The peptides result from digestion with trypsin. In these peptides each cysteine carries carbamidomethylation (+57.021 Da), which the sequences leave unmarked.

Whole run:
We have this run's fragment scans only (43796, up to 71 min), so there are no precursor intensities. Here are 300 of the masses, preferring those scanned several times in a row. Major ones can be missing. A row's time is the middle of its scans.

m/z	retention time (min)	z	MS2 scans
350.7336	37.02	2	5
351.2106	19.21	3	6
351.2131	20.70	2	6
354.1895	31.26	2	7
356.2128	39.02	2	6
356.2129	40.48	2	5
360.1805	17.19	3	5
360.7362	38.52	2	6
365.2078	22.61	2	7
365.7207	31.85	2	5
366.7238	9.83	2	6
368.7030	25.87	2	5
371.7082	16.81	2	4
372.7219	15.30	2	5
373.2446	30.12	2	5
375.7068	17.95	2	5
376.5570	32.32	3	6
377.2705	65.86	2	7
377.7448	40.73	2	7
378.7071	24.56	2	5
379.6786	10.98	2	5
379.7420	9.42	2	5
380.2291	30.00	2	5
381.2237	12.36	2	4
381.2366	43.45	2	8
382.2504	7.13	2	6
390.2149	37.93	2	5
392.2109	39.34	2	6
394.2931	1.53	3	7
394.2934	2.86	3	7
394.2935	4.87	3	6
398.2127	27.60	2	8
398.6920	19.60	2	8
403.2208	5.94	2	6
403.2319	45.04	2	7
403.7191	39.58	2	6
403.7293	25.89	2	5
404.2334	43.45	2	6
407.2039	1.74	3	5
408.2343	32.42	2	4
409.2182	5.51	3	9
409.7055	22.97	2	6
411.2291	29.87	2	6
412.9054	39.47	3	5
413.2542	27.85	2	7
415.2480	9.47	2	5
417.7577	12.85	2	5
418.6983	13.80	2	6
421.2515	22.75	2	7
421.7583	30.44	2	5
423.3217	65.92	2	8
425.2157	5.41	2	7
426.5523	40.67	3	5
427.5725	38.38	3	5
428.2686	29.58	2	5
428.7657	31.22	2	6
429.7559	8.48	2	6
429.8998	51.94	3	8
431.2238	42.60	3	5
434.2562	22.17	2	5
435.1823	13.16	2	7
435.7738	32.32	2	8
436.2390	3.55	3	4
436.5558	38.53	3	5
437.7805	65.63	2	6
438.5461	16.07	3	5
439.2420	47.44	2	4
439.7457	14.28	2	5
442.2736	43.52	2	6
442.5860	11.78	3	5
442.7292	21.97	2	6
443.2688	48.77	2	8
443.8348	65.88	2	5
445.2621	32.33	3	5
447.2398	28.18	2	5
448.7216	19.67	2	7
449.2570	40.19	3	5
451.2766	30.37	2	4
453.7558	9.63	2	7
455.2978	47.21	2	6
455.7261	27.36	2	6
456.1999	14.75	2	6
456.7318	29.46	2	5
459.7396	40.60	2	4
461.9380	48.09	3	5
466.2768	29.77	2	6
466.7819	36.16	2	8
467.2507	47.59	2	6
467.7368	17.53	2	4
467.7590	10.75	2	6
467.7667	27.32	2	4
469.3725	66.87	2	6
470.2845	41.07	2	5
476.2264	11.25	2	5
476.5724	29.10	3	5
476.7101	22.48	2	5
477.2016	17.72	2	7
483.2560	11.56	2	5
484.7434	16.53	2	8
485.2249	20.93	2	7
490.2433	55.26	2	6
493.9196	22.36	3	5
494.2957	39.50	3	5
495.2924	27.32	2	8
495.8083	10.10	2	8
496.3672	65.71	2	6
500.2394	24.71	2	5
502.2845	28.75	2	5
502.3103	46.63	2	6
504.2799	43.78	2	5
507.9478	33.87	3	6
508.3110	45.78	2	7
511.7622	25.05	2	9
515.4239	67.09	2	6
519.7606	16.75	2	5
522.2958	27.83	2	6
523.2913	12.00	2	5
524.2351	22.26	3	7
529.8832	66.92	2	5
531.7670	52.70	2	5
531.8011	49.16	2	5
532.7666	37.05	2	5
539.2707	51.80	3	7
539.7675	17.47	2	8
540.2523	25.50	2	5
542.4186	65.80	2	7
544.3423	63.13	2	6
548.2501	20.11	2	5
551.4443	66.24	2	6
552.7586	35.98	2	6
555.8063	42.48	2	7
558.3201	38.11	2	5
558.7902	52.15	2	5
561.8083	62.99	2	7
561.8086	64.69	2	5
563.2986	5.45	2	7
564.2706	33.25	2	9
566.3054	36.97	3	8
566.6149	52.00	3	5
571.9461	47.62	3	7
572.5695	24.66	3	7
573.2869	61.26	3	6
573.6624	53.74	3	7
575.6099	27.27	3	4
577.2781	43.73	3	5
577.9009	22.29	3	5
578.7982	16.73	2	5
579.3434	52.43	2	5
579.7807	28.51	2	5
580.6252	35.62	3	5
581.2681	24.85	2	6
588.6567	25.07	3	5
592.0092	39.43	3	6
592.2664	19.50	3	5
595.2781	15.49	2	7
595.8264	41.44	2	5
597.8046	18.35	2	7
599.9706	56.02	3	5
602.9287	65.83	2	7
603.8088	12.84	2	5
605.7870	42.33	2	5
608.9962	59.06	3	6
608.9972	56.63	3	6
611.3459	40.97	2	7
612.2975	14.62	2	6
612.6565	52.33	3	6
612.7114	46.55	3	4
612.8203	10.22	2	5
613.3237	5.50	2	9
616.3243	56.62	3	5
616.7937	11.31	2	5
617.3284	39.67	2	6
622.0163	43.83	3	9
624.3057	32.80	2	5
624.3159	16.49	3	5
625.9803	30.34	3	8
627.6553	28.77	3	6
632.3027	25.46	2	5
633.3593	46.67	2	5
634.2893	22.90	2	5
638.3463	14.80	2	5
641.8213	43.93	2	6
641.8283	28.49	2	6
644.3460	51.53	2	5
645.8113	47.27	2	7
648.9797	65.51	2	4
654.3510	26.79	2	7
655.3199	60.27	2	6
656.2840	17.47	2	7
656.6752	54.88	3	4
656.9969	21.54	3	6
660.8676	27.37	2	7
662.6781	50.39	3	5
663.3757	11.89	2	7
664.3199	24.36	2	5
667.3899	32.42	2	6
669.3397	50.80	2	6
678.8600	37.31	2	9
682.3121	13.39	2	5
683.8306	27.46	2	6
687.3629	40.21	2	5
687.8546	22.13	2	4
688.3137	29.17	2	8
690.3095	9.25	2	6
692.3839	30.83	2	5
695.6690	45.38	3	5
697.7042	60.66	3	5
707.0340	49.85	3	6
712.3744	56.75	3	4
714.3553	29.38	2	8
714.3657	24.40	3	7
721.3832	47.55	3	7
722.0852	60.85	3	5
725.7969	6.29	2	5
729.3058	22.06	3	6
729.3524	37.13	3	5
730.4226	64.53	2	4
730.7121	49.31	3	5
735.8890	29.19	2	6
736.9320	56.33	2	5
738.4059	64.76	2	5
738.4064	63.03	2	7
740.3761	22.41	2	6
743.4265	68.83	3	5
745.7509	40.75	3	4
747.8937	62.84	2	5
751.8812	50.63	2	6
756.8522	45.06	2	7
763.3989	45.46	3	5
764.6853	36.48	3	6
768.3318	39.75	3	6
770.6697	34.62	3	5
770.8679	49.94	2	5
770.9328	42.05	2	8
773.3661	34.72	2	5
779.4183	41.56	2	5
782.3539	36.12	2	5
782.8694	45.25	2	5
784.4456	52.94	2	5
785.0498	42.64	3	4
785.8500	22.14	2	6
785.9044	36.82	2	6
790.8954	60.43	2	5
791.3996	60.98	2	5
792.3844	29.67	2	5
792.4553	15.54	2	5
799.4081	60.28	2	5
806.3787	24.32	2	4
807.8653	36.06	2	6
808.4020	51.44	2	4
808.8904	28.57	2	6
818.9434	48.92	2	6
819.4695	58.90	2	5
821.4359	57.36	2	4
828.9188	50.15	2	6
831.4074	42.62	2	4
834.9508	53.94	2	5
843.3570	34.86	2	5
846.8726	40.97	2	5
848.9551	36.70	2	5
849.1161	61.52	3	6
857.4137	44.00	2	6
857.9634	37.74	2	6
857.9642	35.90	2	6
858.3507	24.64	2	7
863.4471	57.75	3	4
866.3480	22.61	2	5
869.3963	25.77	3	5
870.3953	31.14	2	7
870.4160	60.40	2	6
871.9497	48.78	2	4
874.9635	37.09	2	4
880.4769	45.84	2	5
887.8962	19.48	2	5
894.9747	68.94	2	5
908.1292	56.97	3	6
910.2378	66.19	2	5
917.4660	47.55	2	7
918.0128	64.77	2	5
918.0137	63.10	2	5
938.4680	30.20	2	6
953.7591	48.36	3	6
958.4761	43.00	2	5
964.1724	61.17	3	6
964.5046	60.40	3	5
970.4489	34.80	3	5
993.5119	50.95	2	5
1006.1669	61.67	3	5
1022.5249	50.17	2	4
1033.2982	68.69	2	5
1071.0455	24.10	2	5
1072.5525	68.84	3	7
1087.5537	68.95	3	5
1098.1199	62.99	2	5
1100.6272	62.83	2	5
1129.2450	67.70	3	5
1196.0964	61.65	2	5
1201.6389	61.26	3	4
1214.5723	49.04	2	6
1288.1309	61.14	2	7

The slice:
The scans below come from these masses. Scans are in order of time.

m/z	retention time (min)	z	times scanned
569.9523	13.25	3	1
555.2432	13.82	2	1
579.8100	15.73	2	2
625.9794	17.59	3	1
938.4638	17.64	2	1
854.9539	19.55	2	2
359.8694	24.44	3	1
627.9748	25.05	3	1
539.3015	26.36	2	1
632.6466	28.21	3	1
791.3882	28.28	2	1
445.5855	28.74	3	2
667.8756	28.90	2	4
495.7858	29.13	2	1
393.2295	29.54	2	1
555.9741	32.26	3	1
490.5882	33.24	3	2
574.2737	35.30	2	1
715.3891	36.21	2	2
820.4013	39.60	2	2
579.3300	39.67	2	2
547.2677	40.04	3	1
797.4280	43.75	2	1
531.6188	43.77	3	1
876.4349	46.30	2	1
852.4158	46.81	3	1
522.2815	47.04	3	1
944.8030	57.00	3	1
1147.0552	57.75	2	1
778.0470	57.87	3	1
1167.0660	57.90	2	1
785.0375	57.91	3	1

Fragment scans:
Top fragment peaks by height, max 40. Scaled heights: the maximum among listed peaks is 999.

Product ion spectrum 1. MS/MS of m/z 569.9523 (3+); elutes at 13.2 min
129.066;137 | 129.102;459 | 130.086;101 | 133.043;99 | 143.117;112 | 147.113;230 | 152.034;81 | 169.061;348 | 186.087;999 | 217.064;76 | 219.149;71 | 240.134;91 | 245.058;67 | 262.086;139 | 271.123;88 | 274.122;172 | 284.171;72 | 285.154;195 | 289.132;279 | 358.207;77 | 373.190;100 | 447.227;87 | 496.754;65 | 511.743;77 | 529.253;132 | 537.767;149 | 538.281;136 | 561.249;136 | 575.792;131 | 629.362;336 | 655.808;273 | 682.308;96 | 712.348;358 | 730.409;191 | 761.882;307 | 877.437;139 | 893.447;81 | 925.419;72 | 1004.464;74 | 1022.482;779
Peak annotations: -
Candidate sequences: no reliable match

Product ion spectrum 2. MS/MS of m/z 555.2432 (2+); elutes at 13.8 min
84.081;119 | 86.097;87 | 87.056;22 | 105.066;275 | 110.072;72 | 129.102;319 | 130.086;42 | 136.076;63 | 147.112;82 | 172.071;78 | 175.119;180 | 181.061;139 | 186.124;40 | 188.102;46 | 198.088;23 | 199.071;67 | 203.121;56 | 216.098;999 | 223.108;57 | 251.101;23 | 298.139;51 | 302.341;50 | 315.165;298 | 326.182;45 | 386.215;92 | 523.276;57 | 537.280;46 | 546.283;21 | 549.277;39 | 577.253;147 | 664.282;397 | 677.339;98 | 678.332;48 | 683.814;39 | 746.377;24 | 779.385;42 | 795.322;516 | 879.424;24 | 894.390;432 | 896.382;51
Peak annotations:
immonium N	87.056
internal GN	172.071
y1	175.119
a2	188.102
b2-H2O	198.088
b2-NH3	199.071
b2	216.098
b3-NH3	298.139
b3	315.165
y5	577.253
y6	664.282
y7	795.322
y8	894.390
Candidate sequences:
1. SQVMSGNACR - 99%

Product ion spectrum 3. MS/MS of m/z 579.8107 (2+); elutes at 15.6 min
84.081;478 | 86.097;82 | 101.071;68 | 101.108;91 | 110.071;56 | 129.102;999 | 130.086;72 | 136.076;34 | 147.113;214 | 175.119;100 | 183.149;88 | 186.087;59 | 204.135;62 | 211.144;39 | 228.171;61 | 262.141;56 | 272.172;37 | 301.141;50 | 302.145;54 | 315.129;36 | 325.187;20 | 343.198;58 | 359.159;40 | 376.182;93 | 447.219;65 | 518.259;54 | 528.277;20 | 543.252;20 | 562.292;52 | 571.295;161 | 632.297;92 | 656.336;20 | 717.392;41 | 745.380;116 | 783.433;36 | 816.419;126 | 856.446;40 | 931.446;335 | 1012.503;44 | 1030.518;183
Peak annotations:
immonium K-NH3	84.081
immonium L/I	86.097
a1	101.108
y1-H2O	129.102
y1-NH3	130.086
y1	147.113
internal NA	186.087
b2-NH3	211.144
b2	228.171
y2	262.141
b3-H2O	325.187
b3	343.198
y3-NH3	359.159
y3	376.182
y4	447.219
y5	518.259
precursor-NH3++	571.295
y6	632.297
y7	745.380
b8	783.433
y8	816.419
y9	931.446
b10	1012.503
y10	1030.518
Candidate sequences:
1. KVDALNAANDK - 99%

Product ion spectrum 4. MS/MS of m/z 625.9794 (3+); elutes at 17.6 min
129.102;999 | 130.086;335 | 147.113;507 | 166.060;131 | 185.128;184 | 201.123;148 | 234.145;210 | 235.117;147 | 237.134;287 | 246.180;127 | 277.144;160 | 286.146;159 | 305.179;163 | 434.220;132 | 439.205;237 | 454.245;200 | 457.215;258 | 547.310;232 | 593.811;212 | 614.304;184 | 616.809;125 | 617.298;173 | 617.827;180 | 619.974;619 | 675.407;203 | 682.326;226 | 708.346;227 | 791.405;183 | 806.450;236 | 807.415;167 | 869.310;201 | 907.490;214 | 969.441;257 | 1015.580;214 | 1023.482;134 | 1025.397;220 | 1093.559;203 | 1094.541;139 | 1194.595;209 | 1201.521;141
Peak annotations:
y1-H2O	129.102
y1-NH3	130.086
y1	147.113
y2	234.145
y3	305.179
y4	434.220
b4-H2O	439.205
y8++	454.245
b4	457.215
y5	547.310
precursor-H2O+++	619.974
y6	675.407
b6	682.326
y7	806.450
y8	907.490
b9	969.441
y10	1093.559
y11	1194.595
b11	1201.521
Candidate sequences:
1. EGRNPQTGETMKIEASK - 99%

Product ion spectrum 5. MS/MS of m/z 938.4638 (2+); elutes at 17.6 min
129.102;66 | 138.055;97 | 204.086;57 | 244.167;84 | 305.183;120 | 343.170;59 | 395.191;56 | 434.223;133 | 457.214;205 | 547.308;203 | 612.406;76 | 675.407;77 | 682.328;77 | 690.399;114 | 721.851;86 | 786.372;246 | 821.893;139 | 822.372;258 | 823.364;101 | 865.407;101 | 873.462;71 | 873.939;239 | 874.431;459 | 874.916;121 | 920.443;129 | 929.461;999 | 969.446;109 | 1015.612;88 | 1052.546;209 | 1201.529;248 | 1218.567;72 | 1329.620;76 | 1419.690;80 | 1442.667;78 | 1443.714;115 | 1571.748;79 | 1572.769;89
The same neutral mass as scan 4, at another charge and at about the same time. Recurring here: that scan's b4, b6, b9, b11, y3, y4, y5 and y6.
Peak annotations:
y1-H2O	129.102
y3	305.183
b3	343.170
y4	434.223
b4	457.214
y5	547.308
y6	675.407
b6	682.328
b13++	721.851
b14++	786.372
b15++	821.893
b8-H2O	822.372
b8-NH3	823.364
b16++	865.407
y16++	873.939
precursor-H2O++	929.461
b9	969.446
b11	1201.529
b12	1329.620
y13	1419.690
b14	1571.748
Candidate sequences:
1. EGRNPQTGETMKIEASK - 99%

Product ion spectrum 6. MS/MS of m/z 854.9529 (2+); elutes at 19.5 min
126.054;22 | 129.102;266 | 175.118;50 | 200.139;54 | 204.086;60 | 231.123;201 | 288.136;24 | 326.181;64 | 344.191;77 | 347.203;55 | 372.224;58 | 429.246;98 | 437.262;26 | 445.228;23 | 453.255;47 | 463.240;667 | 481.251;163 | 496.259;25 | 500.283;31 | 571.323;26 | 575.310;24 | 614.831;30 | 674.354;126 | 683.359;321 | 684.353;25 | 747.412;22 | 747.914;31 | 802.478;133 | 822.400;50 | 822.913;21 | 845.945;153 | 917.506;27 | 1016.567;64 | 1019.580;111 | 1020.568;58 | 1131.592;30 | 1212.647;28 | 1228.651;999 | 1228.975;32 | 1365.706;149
Peak annotations:
y1	175.118
internal AK	200.139
b4-H2O	326.181
b4	344.191
y3	347.203
a5	453.255
b5-H2O	463.240
b5	481.251
y9-NH3++	500.283
y5	575.310
y11++	614.831
y12-H2O++	674.354
y12++	683.359
y13++	747.412
y13++ 13C	747.914
y7	802.478
precursor-H2O++	845.945
y8	917.506
y9	1016.567
y10	1131.592
y11	1228.651
y12	1365.706
Candidate sequences:
1. GSAKHPDVDKVVEATR - 99%

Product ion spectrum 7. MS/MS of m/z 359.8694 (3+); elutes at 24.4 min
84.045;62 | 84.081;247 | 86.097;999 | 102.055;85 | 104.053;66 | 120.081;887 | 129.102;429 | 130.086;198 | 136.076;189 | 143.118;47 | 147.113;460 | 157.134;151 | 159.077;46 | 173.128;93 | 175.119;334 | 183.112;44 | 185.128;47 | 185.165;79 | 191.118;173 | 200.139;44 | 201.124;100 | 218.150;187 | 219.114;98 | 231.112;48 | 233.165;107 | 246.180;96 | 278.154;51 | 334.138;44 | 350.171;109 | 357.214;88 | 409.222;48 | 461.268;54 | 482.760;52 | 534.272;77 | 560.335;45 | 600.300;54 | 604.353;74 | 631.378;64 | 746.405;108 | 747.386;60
Peak annotations:
immonium K-NH3	84.081
immonium L/I	86.097
immonium F	120.081
y1-H2O	129.102
y1-NH3	130.086
y1	147.113
internal FA-CO	191.118
y2-H2O	200.139
y2-NH3	201.124
y2	218.150
internal FA	219.114
a2	233.165
internal FAD	334.138
y8++	409.222
y4	461.268
y9++	482.760
y5	560.335
y6	631.378
y7	746.405
Candidate sequences:
1. LFADAVKDAK - 99%

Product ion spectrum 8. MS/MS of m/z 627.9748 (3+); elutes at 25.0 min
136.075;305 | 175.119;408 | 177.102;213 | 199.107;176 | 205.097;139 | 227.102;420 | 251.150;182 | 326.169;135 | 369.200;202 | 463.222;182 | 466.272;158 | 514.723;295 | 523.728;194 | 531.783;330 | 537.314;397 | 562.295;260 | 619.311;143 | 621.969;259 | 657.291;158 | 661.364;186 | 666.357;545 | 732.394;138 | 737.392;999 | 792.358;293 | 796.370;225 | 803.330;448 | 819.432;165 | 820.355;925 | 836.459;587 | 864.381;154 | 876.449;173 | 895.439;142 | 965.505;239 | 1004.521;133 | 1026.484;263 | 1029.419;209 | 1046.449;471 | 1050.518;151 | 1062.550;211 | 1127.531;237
Peak annotations:
immonium Y	136.075
y1	175.119
internal PE-CO	199.107
internal PE	227.102
internal PEV	326.169
y6++	369.200
y3	466.272
b9-H2O++	514.723
b9++	523.728
y9++	531.783
y4	537.314
precursor-H2O+++	621.969
b6	657.291
y5	666.357
y6	737.392
a7	792.358
b7-NH3	803.330
y7-NH3	819.432
b7	820.355
y7	836.459
y8	965.505
b9-NH3	1029.419
b9	1046.449
y9	1062.550
Candidate sequences:
1. QADREGYPEVAEAYKR - 99%
Looks chimeric with: KTMVCAGGYIR, 2+, precursor 628.32. Ions: y7 796.370, y8 895.439, y9 1026.484, y10 1127.531

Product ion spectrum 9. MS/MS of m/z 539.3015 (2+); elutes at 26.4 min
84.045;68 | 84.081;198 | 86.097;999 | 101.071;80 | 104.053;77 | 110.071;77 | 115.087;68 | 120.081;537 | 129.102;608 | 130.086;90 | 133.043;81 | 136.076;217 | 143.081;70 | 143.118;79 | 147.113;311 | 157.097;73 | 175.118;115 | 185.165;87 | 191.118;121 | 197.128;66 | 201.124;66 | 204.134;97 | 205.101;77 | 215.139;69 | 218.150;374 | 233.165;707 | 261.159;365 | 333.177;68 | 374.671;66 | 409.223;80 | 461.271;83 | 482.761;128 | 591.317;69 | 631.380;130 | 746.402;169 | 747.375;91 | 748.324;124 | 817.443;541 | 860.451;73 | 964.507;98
Same neutral mass as scan 7, at another charge, but 2 min later. Shared peaks include scan 7's y1, y2, y4, y6, y7, y8++ and y9++.
Peak annotations:
immonium K-NH3	84.081
immonium L/I	86.097
immonium F	120.081
y1-H2O	129.102
y1-NH3	130.086
y1	147.113
y2-NH3	201.124
y2	218.150
a2	233.165
b2	261.159
y3	333.177
y8++	409.223
y4	461.271
y9++	482.761
y6	631.380
y7	746.402
y8	817.443
b8	860.451
y9	964.507
Candidate sequences:
1. LFADAVKDAK - 99%

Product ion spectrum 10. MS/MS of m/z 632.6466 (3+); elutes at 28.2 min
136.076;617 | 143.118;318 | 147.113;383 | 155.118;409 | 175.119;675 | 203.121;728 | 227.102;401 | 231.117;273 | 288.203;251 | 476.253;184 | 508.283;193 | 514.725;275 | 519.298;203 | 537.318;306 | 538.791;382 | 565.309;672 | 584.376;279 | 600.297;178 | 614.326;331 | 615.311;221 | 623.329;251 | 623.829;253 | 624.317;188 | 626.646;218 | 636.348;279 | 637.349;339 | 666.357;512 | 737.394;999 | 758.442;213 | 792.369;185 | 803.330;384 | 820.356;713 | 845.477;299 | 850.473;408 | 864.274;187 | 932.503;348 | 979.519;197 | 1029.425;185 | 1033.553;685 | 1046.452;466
Peak annotations: -
Candidate sequences: unknown

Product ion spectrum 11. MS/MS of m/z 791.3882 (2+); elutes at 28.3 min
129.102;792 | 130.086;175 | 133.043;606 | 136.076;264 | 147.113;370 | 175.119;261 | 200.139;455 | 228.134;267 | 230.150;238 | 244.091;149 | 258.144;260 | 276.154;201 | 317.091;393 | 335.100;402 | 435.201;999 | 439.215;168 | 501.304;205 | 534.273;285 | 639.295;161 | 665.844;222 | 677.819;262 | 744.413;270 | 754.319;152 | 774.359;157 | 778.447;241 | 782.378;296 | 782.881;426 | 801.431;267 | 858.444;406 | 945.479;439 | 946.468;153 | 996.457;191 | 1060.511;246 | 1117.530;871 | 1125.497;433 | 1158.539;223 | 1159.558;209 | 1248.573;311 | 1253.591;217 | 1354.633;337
Peak annotations:
y1-H2O	129.102
y1-NH3	130.086
immonium Y	136.076
y1	147.113
a2	200.139
b2	228.134
y2-H2O	258.144
y2	276.154
y3	439.215
y5	639.295
y11++	677.819
y6	754.319
precursor-H2O++	782.378
precursor-NH3++	782.881
y8	996.457
y9	1125.497
y10	1253.591
y11	1354.633
Candidate sequences:
1. NLTKEEIDEAYEK - 95%

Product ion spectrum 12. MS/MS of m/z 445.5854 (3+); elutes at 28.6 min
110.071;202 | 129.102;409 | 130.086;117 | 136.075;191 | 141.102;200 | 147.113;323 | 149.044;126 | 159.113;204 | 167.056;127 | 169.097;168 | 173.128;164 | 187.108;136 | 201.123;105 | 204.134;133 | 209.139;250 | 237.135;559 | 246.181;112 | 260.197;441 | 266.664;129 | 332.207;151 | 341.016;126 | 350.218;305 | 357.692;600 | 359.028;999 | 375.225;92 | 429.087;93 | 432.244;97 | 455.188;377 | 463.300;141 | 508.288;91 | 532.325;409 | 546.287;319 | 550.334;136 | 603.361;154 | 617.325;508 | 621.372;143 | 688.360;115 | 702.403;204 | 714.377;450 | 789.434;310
Peak annotations:
immonium H	110.071
y1-H2O	129.102
y1-NH3	130.086
internal AP-CO	141.102
y1	147.113
internal AP	169.097
internal IS-CO	173.128
internal IS	201.123
a2	209.139
b2	237.135
y2	260.197
b5-H2O++	266.664
b3-H2O	332.207
b3	350.218
y7++	357.692
y3	375.225
internal PAGND	455.188
b4	463.300
b5-H2O	532.325
y5	546.287
b5	550.334
b6-H2O	603.361
y6	617.325
b6	621.372
y7	714.377
Candidate sequences:
1. HVIISAPAGNDLK - 99%

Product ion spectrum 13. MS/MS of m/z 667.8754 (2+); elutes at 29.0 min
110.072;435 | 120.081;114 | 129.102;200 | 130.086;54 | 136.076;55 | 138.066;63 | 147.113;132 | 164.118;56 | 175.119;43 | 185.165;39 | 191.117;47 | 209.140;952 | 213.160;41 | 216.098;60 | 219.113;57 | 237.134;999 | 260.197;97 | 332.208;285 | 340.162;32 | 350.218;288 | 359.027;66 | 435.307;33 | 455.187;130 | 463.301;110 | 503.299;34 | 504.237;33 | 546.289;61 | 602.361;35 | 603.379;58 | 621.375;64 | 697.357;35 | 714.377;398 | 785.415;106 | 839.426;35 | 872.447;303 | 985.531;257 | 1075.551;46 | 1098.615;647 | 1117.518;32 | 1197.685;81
Same neutral mass as scan 12, at another charge and at about the same time. The peaks in common include scan 12's b2, b3, b4, b6, y1, y2, y5 and y7.
Peak annotations:
immonium H	110.072
y1-H2O	129.102
y1-NH3	130.086
y1	147.113
internal VI-CO	185.165
a2	209.140
internal VI	213.160
b2	237.134
y2	260.197
b3-H2O	332.208
internal PAGN	340.162
b3	350.218
a4	435.307
internal PAGND	455.187
b4	463.301
y5	546.289
b6	621.375
y7-NH3	697.357
y7	714.377
y8	785.415
y9	872.447
y10	985.531
b11	1075.551
y11	1098.615
y12	1197.685
Candidate sequences:
1. HVIISAPAGNDLK - 99%

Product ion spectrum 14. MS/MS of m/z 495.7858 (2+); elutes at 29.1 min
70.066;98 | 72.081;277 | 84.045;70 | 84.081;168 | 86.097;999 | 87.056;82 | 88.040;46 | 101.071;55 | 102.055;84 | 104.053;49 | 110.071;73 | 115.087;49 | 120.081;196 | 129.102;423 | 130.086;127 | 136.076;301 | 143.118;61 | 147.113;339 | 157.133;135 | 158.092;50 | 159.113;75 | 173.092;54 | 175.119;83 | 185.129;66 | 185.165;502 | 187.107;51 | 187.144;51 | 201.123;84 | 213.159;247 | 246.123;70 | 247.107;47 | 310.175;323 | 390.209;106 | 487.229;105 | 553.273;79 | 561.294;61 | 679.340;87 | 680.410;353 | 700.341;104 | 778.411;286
Peak annotations:
immonium V	72.081
immonium K-NH3	84.081
immonium L/I	86.097
immonium N	87.056
immonium M	104.053
y1-H2O	129.102
y1-NH3	130.086
y1	147.113
a2	185.165
internal VT	201.123
b2	213.159
y6	679.340
y7	778.411
Candidate sequences:
1. IVVTNSMVK - 90%

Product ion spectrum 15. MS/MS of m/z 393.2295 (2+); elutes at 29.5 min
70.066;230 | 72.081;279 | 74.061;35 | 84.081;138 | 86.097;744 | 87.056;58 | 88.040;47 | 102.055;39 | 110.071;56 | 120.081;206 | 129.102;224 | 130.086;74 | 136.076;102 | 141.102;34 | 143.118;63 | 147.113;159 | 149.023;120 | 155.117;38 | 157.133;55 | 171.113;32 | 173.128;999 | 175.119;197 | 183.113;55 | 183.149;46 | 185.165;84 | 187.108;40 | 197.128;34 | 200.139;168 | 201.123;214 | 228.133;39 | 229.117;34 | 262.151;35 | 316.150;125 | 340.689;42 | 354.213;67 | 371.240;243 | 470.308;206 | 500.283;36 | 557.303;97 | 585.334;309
Peak annotations:
immonium P	70.066
immonium V	72.081
immonium L/I	86.097
immonium D	88.040
a2	173.128
y1	175.119
b2-H2O	183.113
internal VP	197.128
b2	201.123
internal LD	229.117
b3	316.150
y3-NH3	354.213
y3	371.240
y4	470.308
y5	585.334
Candidate sequences:
1. SLDVPVR - 85%

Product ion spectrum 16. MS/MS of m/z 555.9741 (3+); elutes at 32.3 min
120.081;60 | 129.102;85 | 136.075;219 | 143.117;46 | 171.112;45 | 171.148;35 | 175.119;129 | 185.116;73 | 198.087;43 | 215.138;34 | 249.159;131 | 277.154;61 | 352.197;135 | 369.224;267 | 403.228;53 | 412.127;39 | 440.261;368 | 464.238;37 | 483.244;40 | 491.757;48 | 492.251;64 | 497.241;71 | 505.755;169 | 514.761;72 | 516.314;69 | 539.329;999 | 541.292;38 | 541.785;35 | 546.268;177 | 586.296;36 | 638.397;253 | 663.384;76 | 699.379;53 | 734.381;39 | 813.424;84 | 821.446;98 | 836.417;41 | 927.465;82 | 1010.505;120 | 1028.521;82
Peak annotations:
immonium Y	136.075
internal VA-CO	143.117
internal VA	171.112
y1	175.119
y3++	185.116
internal TL	215.138
a2	249.159
b2	277.154
y3-NH3	352.197
y3	369.224
y4	440.261
b8++	464.238
b9-H2O++	505.755
b9++	514.761
y5	539.329
b5	586.296
y6	638.397
b6	699.379
b7	813.424
b8	927.465
b9-H2O	1010.505
b9	1028.521
Candidate sequences:
1. YLAHTLNNTVVAPPR - 99%

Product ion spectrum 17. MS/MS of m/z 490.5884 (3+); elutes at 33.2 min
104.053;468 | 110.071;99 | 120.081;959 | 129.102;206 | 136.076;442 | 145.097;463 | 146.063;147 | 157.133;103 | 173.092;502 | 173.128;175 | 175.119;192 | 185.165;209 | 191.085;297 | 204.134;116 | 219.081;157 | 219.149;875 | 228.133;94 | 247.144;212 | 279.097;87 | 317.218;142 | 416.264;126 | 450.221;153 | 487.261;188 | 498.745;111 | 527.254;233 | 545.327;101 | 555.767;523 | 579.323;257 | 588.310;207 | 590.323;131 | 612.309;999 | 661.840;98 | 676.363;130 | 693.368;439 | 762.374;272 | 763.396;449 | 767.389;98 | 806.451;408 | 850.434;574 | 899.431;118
Peak annotations:
immonium H	110.071
immonium F	120.081
y1	175.119
a2	219.149
internal IGG	228.133
b2	247.144
y9++	450.221
y10++	498.745
y11++	527.254
y12++	555.767
y6	590.323
y13++	612.309
y14++	661.840
y8	762.374
y9	899.431
Candidate sequences:
1. FVIGGPHGDSGLTGR - 99%

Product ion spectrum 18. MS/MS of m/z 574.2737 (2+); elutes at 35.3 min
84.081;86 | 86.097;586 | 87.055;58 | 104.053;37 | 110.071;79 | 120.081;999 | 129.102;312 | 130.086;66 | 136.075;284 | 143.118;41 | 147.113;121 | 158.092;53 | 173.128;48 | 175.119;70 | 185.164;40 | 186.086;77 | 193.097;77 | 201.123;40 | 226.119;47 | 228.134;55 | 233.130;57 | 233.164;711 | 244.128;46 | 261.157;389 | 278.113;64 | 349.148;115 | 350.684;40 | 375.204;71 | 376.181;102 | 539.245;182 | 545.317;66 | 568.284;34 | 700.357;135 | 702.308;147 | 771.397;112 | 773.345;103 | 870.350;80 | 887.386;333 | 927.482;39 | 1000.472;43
Peak annotations:
immonium K-NH3	84.081
immonium L/I	86.097
immonium N	87.055
immonium F	120.081
y1-H2O	129.102
y1-NH3	130.086
immonium Y	136.075
y1	147.113
internal NA-CO	158.092
internal NA	186.086
internal LN	228.134
a2	233.164
y2-NH3	244.128
b2	261.157
internal NAY	349.148
b3	375.204
y3	376.181
y4	539.245
y5	702.308
y6	773.345
b7	887.386
y8	1000.472
Candidate sequences:
1. FLNAYYDNK - 99%

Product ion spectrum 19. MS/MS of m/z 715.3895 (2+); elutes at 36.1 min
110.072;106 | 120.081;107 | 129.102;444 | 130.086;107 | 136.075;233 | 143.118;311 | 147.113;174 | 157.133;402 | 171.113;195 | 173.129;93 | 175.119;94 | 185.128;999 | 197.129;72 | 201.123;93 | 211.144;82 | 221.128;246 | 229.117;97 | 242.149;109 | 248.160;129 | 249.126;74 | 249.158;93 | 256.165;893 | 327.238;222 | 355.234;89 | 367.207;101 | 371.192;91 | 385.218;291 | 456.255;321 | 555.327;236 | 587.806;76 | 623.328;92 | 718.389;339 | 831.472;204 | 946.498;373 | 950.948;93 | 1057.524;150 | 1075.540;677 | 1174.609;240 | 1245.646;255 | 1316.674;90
Peak annotations:
immonium H	110.072
y1-H2O	129.102
y1-NH3	130.086
immonium Y	136.075
internal AV-CO	143.118
y1	147.113
a2	157.133
internal AV	171.113
b2	185.128
internal VE-CO	201.123
internal VE	229.117
internal AAV	242.149
y2	248.160
b3	256.165
a4	327.238
b4	355.234
y3-H2O	367.207
internal AAVE	371.192
y3	385.218
y4	456.255
y5	555.327
y10++	587.806
y11++	623.328
y6	718.389
y7	831.472
y8	946.498
y9-H2O	1057.524
y9	1075.540
y10	1174.609
y11	1245.646
y12	1316.674
Candidate sequences:
1. IAAVEDLYVAHTK - 99%

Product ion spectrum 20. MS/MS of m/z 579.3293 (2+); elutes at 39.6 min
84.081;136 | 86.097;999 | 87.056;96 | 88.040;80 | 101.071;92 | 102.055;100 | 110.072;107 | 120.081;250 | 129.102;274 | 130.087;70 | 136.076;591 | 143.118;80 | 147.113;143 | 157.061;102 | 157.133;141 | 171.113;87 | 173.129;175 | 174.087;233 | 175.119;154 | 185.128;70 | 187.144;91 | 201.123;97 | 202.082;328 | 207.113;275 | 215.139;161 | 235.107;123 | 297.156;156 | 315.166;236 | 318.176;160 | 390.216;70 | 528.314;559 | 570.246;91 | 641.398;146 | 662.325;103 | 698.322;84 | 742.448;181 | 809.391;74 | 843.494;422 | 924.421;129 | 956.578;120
Peak annotations:
immonium K-NH3	84.081
immonium L/I	86.097
a1	87.056
y1-H2O	129.102
y1-NH3	130.087
internal IG-CO	143.118
y1	147.113
internal IG	171.113
internal SL-CO	173.129
a2	174.087
internal LT-CO	187.144
internal SL	201.123
b2	202.082
internal LT	215.139
b3-H2O	297.156
b3	315.166
y4	318.176
y6	528.314
y7	641.398
y8	742.448
y9	843.494
y10	956.578
Candidate sequences:
1. NSLTTLPIGGGK - 99%

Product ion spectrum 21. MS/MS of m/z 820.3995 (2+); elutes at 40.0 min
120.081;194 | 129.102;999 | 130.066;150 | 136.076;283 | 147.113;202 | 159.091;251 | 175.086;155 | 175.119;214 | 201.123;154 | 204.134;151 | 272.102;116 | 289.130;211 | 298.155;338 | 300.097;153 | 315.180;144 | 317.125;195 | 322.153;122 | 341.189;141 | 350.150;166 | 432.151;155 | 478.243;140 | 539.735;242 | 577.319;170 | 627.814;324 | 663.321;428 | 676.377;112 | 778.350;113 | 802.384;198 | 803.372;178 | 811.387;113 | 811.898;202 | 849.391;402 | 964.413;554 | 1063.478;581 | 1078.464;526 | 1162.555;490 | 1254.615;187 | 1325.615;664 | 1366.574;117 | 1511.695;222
Peak annotations:
immonium Y	136.076
immonium W	159.091
y1	175.119
b2-NH3	298.155
b2	315.180
internal WY-CO	322.153
internal WY	350.150
b3	478.243
b4	577.319
y6	663.321
b5	676.377
y7	778.350
precursor-H2O++	811.387
y8	849.391
y9	964.413
y10	1063.478
y11	1162.555
y12	1325.615
y13	1511.695
Candidate sequences:
1. KWYVVDADGCTLGR - 99%

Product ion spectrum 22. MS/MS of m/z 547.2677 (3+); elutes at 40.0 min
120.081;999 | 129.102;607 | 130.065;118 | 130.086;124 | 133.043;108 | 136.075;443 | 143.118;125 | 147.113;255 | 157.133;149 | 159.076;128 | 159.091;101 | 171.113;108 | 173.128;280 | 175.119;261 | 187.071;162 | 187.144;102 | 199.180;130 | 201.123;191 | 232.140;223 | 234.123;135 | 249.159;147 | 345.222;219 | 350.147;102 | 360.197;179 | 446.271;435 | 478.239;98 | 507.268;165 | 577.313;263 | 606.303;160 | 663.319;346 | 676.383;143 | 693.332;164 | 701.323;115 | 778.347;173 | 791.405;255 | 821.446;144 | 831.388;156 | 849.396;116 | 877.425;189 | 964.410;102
Same neutral mass as scan 21, at another charge and at about the same time. Shared peaks include that scan's b3, b4, b5, y1, y6, y7, y8 and y9.
Peak annotations:
immonium C(cam)	133.043
immonium Y	136.075
internal LG-CO	143.118
internal DA-CO	159.076
immonium W	159.091
internal LG	171.113
y1	175.119
internal DA	187.071
y2	232.140
y3	345.222
internal WY	350.147
y4	446.271
b3	478.239
b4	577.313
y5	606.303
y6	663.319
b5	676.383
y7	778.347
b6	791.405
y8-H2O	831.388
y8	849.396
y9	964.410
Candidate sequences:
1. KWYVVDADGCTLGR - 99%

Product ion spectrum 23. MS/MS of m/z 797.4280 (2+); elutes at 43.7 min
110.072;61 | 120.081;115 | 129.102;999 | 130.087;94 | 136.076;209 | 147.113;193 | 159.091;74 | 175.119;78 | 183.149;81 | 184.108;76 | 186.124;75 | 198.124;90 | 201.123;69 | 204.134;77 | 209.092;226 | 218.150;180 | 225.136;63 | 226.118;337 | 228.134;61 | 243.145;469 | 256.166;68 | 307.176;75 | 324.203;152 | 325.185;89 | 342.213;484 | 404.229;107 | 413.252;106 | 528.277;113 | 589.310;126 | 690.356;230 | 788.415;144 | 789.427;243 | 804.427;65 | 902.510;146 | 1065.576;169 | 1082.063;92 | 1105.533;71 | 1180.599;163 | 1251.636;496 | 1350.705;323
Peak annotations:
y1-H2O	129.102
y1-NH3	130.087
immonium Y	136.076
y1	147.113
immonium W	159.091
y2-NH3	201.123
y2	218.150
b2-H2O	225.136
b2-NH3	226.118
b2	243.145
b3-H2O	324.203
b3-NH3	325.185
b3	342.213
y3	404.229
b4	413.252
b5	528.277
y5	589.310
y6	690.356
precursor-NH3++	788.415
y7	789.427
b7	804.427
y8	902.510
y9	1065.576
y10	1180.599
y11	1251.636
y12	1350.705
Candidate sequences:
1. NKVADYIVTGQWAK picked at isotope +1 - 99%

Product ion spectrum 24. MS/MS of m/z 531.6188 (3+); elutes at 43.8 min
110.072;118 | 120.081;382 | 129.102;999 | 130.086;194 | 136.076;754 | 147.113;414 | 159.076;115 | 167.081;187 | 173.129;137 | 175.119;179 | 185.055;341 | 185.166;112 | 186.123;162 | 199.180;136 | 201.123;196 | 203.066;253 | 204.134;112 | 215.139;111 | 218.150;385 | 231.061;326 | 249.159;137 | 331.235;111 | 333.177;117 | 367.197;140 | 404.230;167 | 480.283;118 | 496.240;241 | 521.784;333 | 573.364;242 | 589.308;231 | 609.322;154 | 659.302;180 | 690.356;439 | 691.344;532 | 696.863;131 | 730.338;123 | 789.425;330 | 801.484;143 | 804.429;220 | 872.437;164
Peak annotations:
y1-H2O	129.102
y1-NH3	130.086
immonium Y	136.076
y1	147.113
y2-NH3	201.123
y2	218.150
y3	404.230
y5	589.308
y6	690.356
b6	691.344
y7	789.425
b7	804.429
Candidate sequences:
1. NKVADYIVTGQWAK - 99%
Looks chimeric with: DDAGKFLNAYYDAK, 3+, precursor 530.92. Ions: b2 231.061, y3 333.177, y4 496.240, y5 659.302, y6 730.338

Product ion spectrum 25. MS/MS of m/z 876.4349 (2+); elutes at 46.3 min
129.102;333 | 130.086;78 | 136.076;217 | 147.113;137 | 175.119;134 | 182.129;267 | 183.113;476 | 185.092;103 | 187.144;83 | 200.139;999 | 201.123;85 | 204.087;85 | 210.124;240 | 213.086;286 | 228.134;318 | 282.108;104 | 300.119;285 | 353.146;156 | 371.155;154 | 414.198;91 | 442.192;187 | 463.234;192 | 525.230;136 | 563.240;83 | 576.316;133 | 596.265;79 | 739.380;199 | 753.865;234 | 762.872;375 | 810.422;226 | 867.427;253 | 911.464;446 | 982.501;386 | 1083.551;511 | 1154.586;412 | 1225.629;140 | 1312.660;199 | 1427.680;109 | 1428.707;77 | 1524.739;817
Peak annotations:
y1-H2O	129.102
y1-NH3	130.086
immonium Y	136.076
y1	147.113
internal PD-CO	185.092
a2	200.139
b2-H2O	210.124
internal PD	213.086
b2	228.134
internal PDS-H2O	282.108
internal PDS	300.119
internal PDSA	371.155
internal PDSAA	442.192
y4	463.234
y5	576.316
y6	739.380
y15-H2O++	753.865
y15++	762.872
y7	810.422
precursor-H2O++	867.427
y8	911.464
y9	982.501
y10	1083.551
y11	1154.586
y12	1225.629
y13	1312.660
y14	1427.680
y15	1524.739
Candidate sequences:
1. QVPDSAATATAYLCGVK - 99%

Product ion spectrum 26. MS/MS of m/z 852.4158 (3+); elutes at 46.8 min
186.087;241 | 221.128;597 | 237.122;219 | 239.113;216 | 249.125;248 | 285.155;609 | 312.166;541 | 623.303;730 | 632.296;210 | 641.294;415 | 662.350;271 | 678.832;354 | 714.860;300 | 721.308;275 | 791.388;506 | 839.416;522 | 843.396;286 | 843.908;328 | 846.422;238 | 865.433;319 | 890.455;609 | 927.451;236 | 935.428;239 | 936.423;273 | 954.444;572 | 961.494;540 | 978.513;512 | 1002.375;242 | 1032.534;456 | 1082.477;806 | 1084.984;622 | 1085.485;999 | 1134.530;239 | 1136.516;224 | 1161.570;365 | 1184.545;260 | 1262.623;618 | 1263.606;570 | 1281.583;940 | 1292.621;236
Peak annotations:
a2	221.128
b2	249.125
y12-NH3++	623.303
y6	662.350
y7	791.388
precursor-NH3+++	846.422
y8	890.455
y9	961.494
y10	1032.534
b9	1082.477
y11	1161.570
y12	1262.623
b11	1292.621
Candidate sequences:
1. TFDDVKFDNPLTEAAVEDQKSGK picked at isotope +1 - 90%

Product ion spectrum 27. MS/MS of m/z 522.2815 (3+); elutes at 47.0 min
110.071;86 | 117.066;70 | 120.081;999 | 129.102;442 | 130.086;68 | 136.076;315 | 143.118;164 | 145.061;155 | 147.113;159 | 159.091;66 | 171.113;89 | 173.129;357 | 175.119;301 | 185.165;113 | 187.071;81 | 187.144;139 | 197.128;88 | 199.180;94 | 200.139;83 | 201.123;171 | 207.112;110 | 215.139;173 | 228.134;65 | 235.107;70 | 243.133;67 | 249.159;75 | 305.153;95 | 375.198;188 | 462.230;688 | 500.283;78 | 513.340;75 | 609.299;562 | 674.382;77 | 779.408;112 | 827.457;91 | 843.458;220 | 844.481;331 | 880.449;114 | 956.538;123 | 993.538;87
Peak annotations:
a2	117.066
immonium F	120.081
internal GL-CO	143.118
b2	145.061
internal GL	171.113
y1	175.119
internal GE	187.071
internal LT-CO	187.144
internal LT-H2O	197.128
internal FS-CO	207.112
internal LT	215.139
internal FS	235.107
y5++	305.153
y3	375.198
y4	462.230
y5	609.299
y7	779.408
b9	843.458
y8	880.449
b10	956.538
y9	993.538
Candidate sequences:
1. SGEGLKLTGLFSAER - 99%

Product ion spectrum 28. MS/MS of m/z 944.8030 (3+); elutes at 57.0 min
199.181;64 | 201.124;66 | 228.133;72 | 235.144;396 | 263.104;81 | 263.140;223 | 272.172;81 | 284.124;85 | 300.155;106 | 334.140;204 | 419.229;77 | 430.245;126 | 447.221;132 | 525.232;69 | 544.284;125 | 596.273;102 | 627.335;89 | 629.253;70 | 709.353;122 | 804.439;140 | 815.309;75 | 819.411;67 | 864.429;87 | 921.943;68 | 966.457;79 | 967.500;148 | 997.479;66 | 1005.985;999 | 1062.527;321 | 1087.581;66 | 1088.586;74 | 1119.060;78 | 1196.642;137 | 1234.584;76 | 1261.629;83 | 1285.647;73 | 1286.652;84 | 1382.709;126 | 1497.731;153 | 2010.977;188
Peak annotations:
internal IN	228.133
a2	235.144
internal FD	263.104
b2	263.140
internal PAD	284.124
internal DAI	300.155
internal FDA	334.140
y4	430.245
b4	525.232
y5	544.284
b5	596.273
b6	709.353
y7	804.439
y15++	864.429
y16++	921.943
y8	967.500
y18-NH3++	997.479
y18++	1005.985
y19++	1062.527
y20++	1119.060
y10	1196.642
y23++	1285.647
y12	1382.709
y13	1497.731
y18	2010.977
Candidate sequences:
1. YVFDAIIPADMVDADTKYFINPTGR - 99%

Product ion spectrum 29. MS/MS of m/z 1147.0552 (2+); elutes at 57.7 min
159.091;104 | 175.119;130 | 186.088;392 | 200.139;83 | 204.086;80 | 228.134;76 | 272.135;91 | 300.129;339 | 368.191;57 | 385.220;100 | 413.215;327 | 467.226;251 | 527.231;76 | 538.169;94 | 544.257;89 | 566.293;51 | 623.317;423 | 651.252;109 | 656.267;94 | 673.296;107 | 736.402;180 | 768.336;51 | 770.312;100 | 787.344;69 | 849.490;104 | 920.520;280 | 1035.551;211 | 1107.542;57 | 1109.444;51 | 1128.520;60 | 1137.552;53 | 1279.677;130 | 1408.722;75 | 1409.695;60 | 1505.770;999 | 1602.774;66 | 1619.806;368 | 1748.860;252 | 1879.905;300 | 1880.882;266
Peak annotations:
y1	175.119
b2	186.088
internal NI-CO	200.139
internal NI	228.134
a3	272.135
b3	300.129
a4	385.220
b4	413.215
y3	467.226
b5-NH3	527.231
b5	544.257
y4	566.293
y5	623.317
b6-NH3	656.267
b6	673.296
y6	736.402
b7-NH3	770.312
b7	787.344
y7	849.490
y8	920.520
y9	1035.551
precursor-H2O++	1137.552
y11	1279.677
y12	1408.722
y13	1505.770
y14-NH3	1602.774
y14	1619.806
y15	1748.860
y16	1879.905
Candidate sequences:
1. NANIMENPEMLDALIGVYER picked at isotope +1 - 99%

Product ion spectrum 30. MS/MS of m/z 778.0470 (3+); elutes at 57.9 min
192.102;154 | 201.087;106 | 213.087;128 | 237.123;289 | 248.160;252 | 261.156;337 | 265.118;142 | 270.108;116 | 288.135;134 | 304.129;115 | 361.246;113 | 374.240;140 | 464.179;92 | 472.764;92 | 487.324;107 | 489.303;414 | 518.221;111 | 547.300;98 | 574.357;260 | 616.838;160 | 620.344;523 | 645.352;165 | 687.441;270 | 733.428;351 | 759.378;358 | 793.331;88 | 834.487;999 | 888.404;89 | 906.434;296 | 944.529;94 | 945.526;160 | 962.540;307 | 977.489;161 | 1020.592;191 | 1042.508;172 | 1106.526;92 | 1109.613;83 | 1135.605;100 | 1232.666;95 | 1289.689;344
Peak annotations:
y2	248.160
b3-H2O	288.135
y3	361.246
internal SDNF	464.179
y9-H2O++	472.764
y5	489.303
b5-H2O	518.221
y6	620.344
y7	733.428
b7	793.331
y8	834.487
b8-H2O	888.404
b8	906.434
y9-H2O	944.529
y9-NH3	945.526
y9	962.540
y10	1109.613
Candidate sequences:
1. ASFTEEQLSDNFQTLMGAITK picked at isotope +1 - 98%

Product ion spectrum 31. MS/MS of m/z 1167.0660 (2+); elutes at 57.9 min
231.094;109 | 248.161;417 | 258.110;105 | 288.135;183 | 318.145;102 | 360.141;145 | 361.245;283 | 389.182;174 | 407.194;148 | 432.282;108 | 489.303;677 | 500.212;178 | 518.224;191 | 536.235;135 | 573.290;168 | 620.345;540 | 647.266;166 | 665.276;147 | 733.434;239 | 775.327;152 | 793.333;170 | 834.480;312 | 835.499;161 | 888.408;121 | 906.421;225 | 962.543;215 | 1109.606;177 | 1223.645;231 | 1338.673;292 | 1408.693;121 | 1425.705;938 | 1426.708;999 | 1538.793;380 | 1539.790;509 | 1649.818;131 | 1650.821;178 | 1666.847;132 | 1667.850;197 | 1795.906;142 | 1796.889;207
Peak annotations:
y2	248.161
internal EQ	258.110
b3-H2O	288.135
internal TEE	360.141
y3	361.245
b4-H2O	389.182
b4	407.194
y4	432.282
y5	489.303
b5-H2O	518.224
b5	536.235
y6	620.345
b6-H2O	647.266
b6	665.276
y7	733.434
b7-H2O	775.327
b7	793.333
y8	834.480
b8-H2O	888.408
b8	906.421
y9	962.543
y10	1109.606
y11	1223.645
y12	1338.673
y13-NH3	1408.693
y13	1425.705
y13 13C	1426.708
y14	1538.793
y14 13C	1539.790
y15-NH3	1649.818
y15-NH3 13C	1650.821
y15	1666.847
y15 13C	1667.850
y16	1795.906
Candidate sequences:
1. ASFTEEQLSDNFQTLMGAITK picked at isotope +2 - 99%

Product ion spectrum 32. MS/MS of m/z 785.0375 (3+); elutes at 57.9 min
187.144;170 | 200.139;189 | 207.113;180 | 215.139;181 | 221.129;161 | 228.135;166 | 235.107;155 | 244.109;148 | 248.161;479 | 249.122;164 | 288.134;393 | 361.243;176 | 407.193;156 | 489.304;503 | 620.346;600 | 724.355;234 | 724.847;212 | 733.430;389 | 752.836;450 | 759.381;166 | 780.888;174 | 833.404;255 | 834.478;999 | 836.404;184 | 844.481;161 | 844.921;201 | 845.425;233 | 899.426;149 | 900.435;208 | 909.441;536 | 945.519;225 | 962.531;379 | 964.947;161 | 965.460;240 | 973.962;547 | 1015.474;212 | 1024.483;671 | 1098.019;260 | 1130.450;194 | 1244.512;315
Peak annotations:
internal TL-CO	187.144
internal SF-CO	207.113
internal TL	215.139
internal FT-CO	221.129
internal SF	235.107
y2	248.161
internal FT	249.122
b3-H2O	288.134
y3	361.243
b4	407.193
y5	489.304
y6	620.346
y13++	724.355
y7	733.430
y14++	780.888
y8	834.478
y15-NH3++	836.404
y15++	844.921
y15++ 13C	845.425
y16-H2O++	900.435
y16++	909.441
y9-NH3	945.519
y9	962.531
y17-H2O++	964.947
y17-NH3++	965.460
y17++	973.962
y18-H2O++	1015.474
y18++	1024.483
y19++	1098.019
b10	1130.450
b11	1244.512
Candidate sequences:
1. ASFTEEQLSDNFQTLMGAITK + a sodium ion in place of a proton (+21.982 Da) (site open) - 90%

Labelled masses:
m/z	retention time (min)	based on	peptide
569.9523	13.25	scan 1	unassigned
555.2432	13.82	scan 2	SQVMSGNACR
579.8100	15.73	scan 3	KVDALNAANDK
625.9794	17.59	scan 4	EGRNPQTGETMKIEASK
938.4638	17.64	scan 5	EGRNPQTGETMKIEASK
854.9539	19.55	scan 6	GSAKHPDVDKVVEATR
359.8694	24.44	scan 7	LFADAVKDAK
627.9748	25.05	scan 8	QADREGYPEVAEAYKR
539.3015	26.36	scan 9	LFADAVKDAK
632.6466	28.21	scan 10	unassigned
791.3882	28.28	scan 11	NLTKEEIDEAYEK
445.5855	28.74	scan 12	HVIISAPAGNDLK
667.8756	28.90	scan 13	HVIISAPAGNDLK
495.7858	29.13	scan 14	IVVTNSMVK
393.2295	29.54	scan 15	SLDVPVR
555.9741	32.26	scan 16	YLAHTLNNTVVAPPR
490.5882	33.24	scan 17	FVIGGPHGDSGLTGR
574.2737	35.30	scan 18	FLNAYYDNK
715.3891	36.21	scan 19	IAAVEDLYVAHTK
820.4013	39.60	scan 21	KWYVVDADGCTLGR
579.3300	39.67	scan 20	NSLTTLPIGGGK
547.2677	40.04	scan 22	KWYVVDADGCTLGR
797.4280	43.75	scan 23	NKVADYIVTGQWAK picked at isotope +1
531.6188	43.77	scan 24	NKVADYIVTGQWAK
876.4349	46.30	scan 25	QVPDSAATATAYLCGVK
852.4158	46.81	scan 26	TFDDVKFDNPLTEAAVEDQKSGK picked at isotope +1
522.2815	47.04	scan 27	SGEGLKLTGLFSAER
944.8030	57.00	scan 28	YVFDAIIPADMVDADTKYFINPTGR
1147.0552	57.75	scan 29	NANIMENPEMLDALIGVYER picked at isotope +1
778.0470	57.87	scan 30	ASFTEEQLSDNFQTLMGAITK picked at isotope +1
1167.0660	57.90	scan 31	ASFTEEQLSDNFQTLMGAITK picked at isotope +2
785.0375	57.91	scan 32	ASFTEEQLSDNFQTLMGAITK and a sodium ion in place of a proton (+21.982 Da), position not fixed by the fragments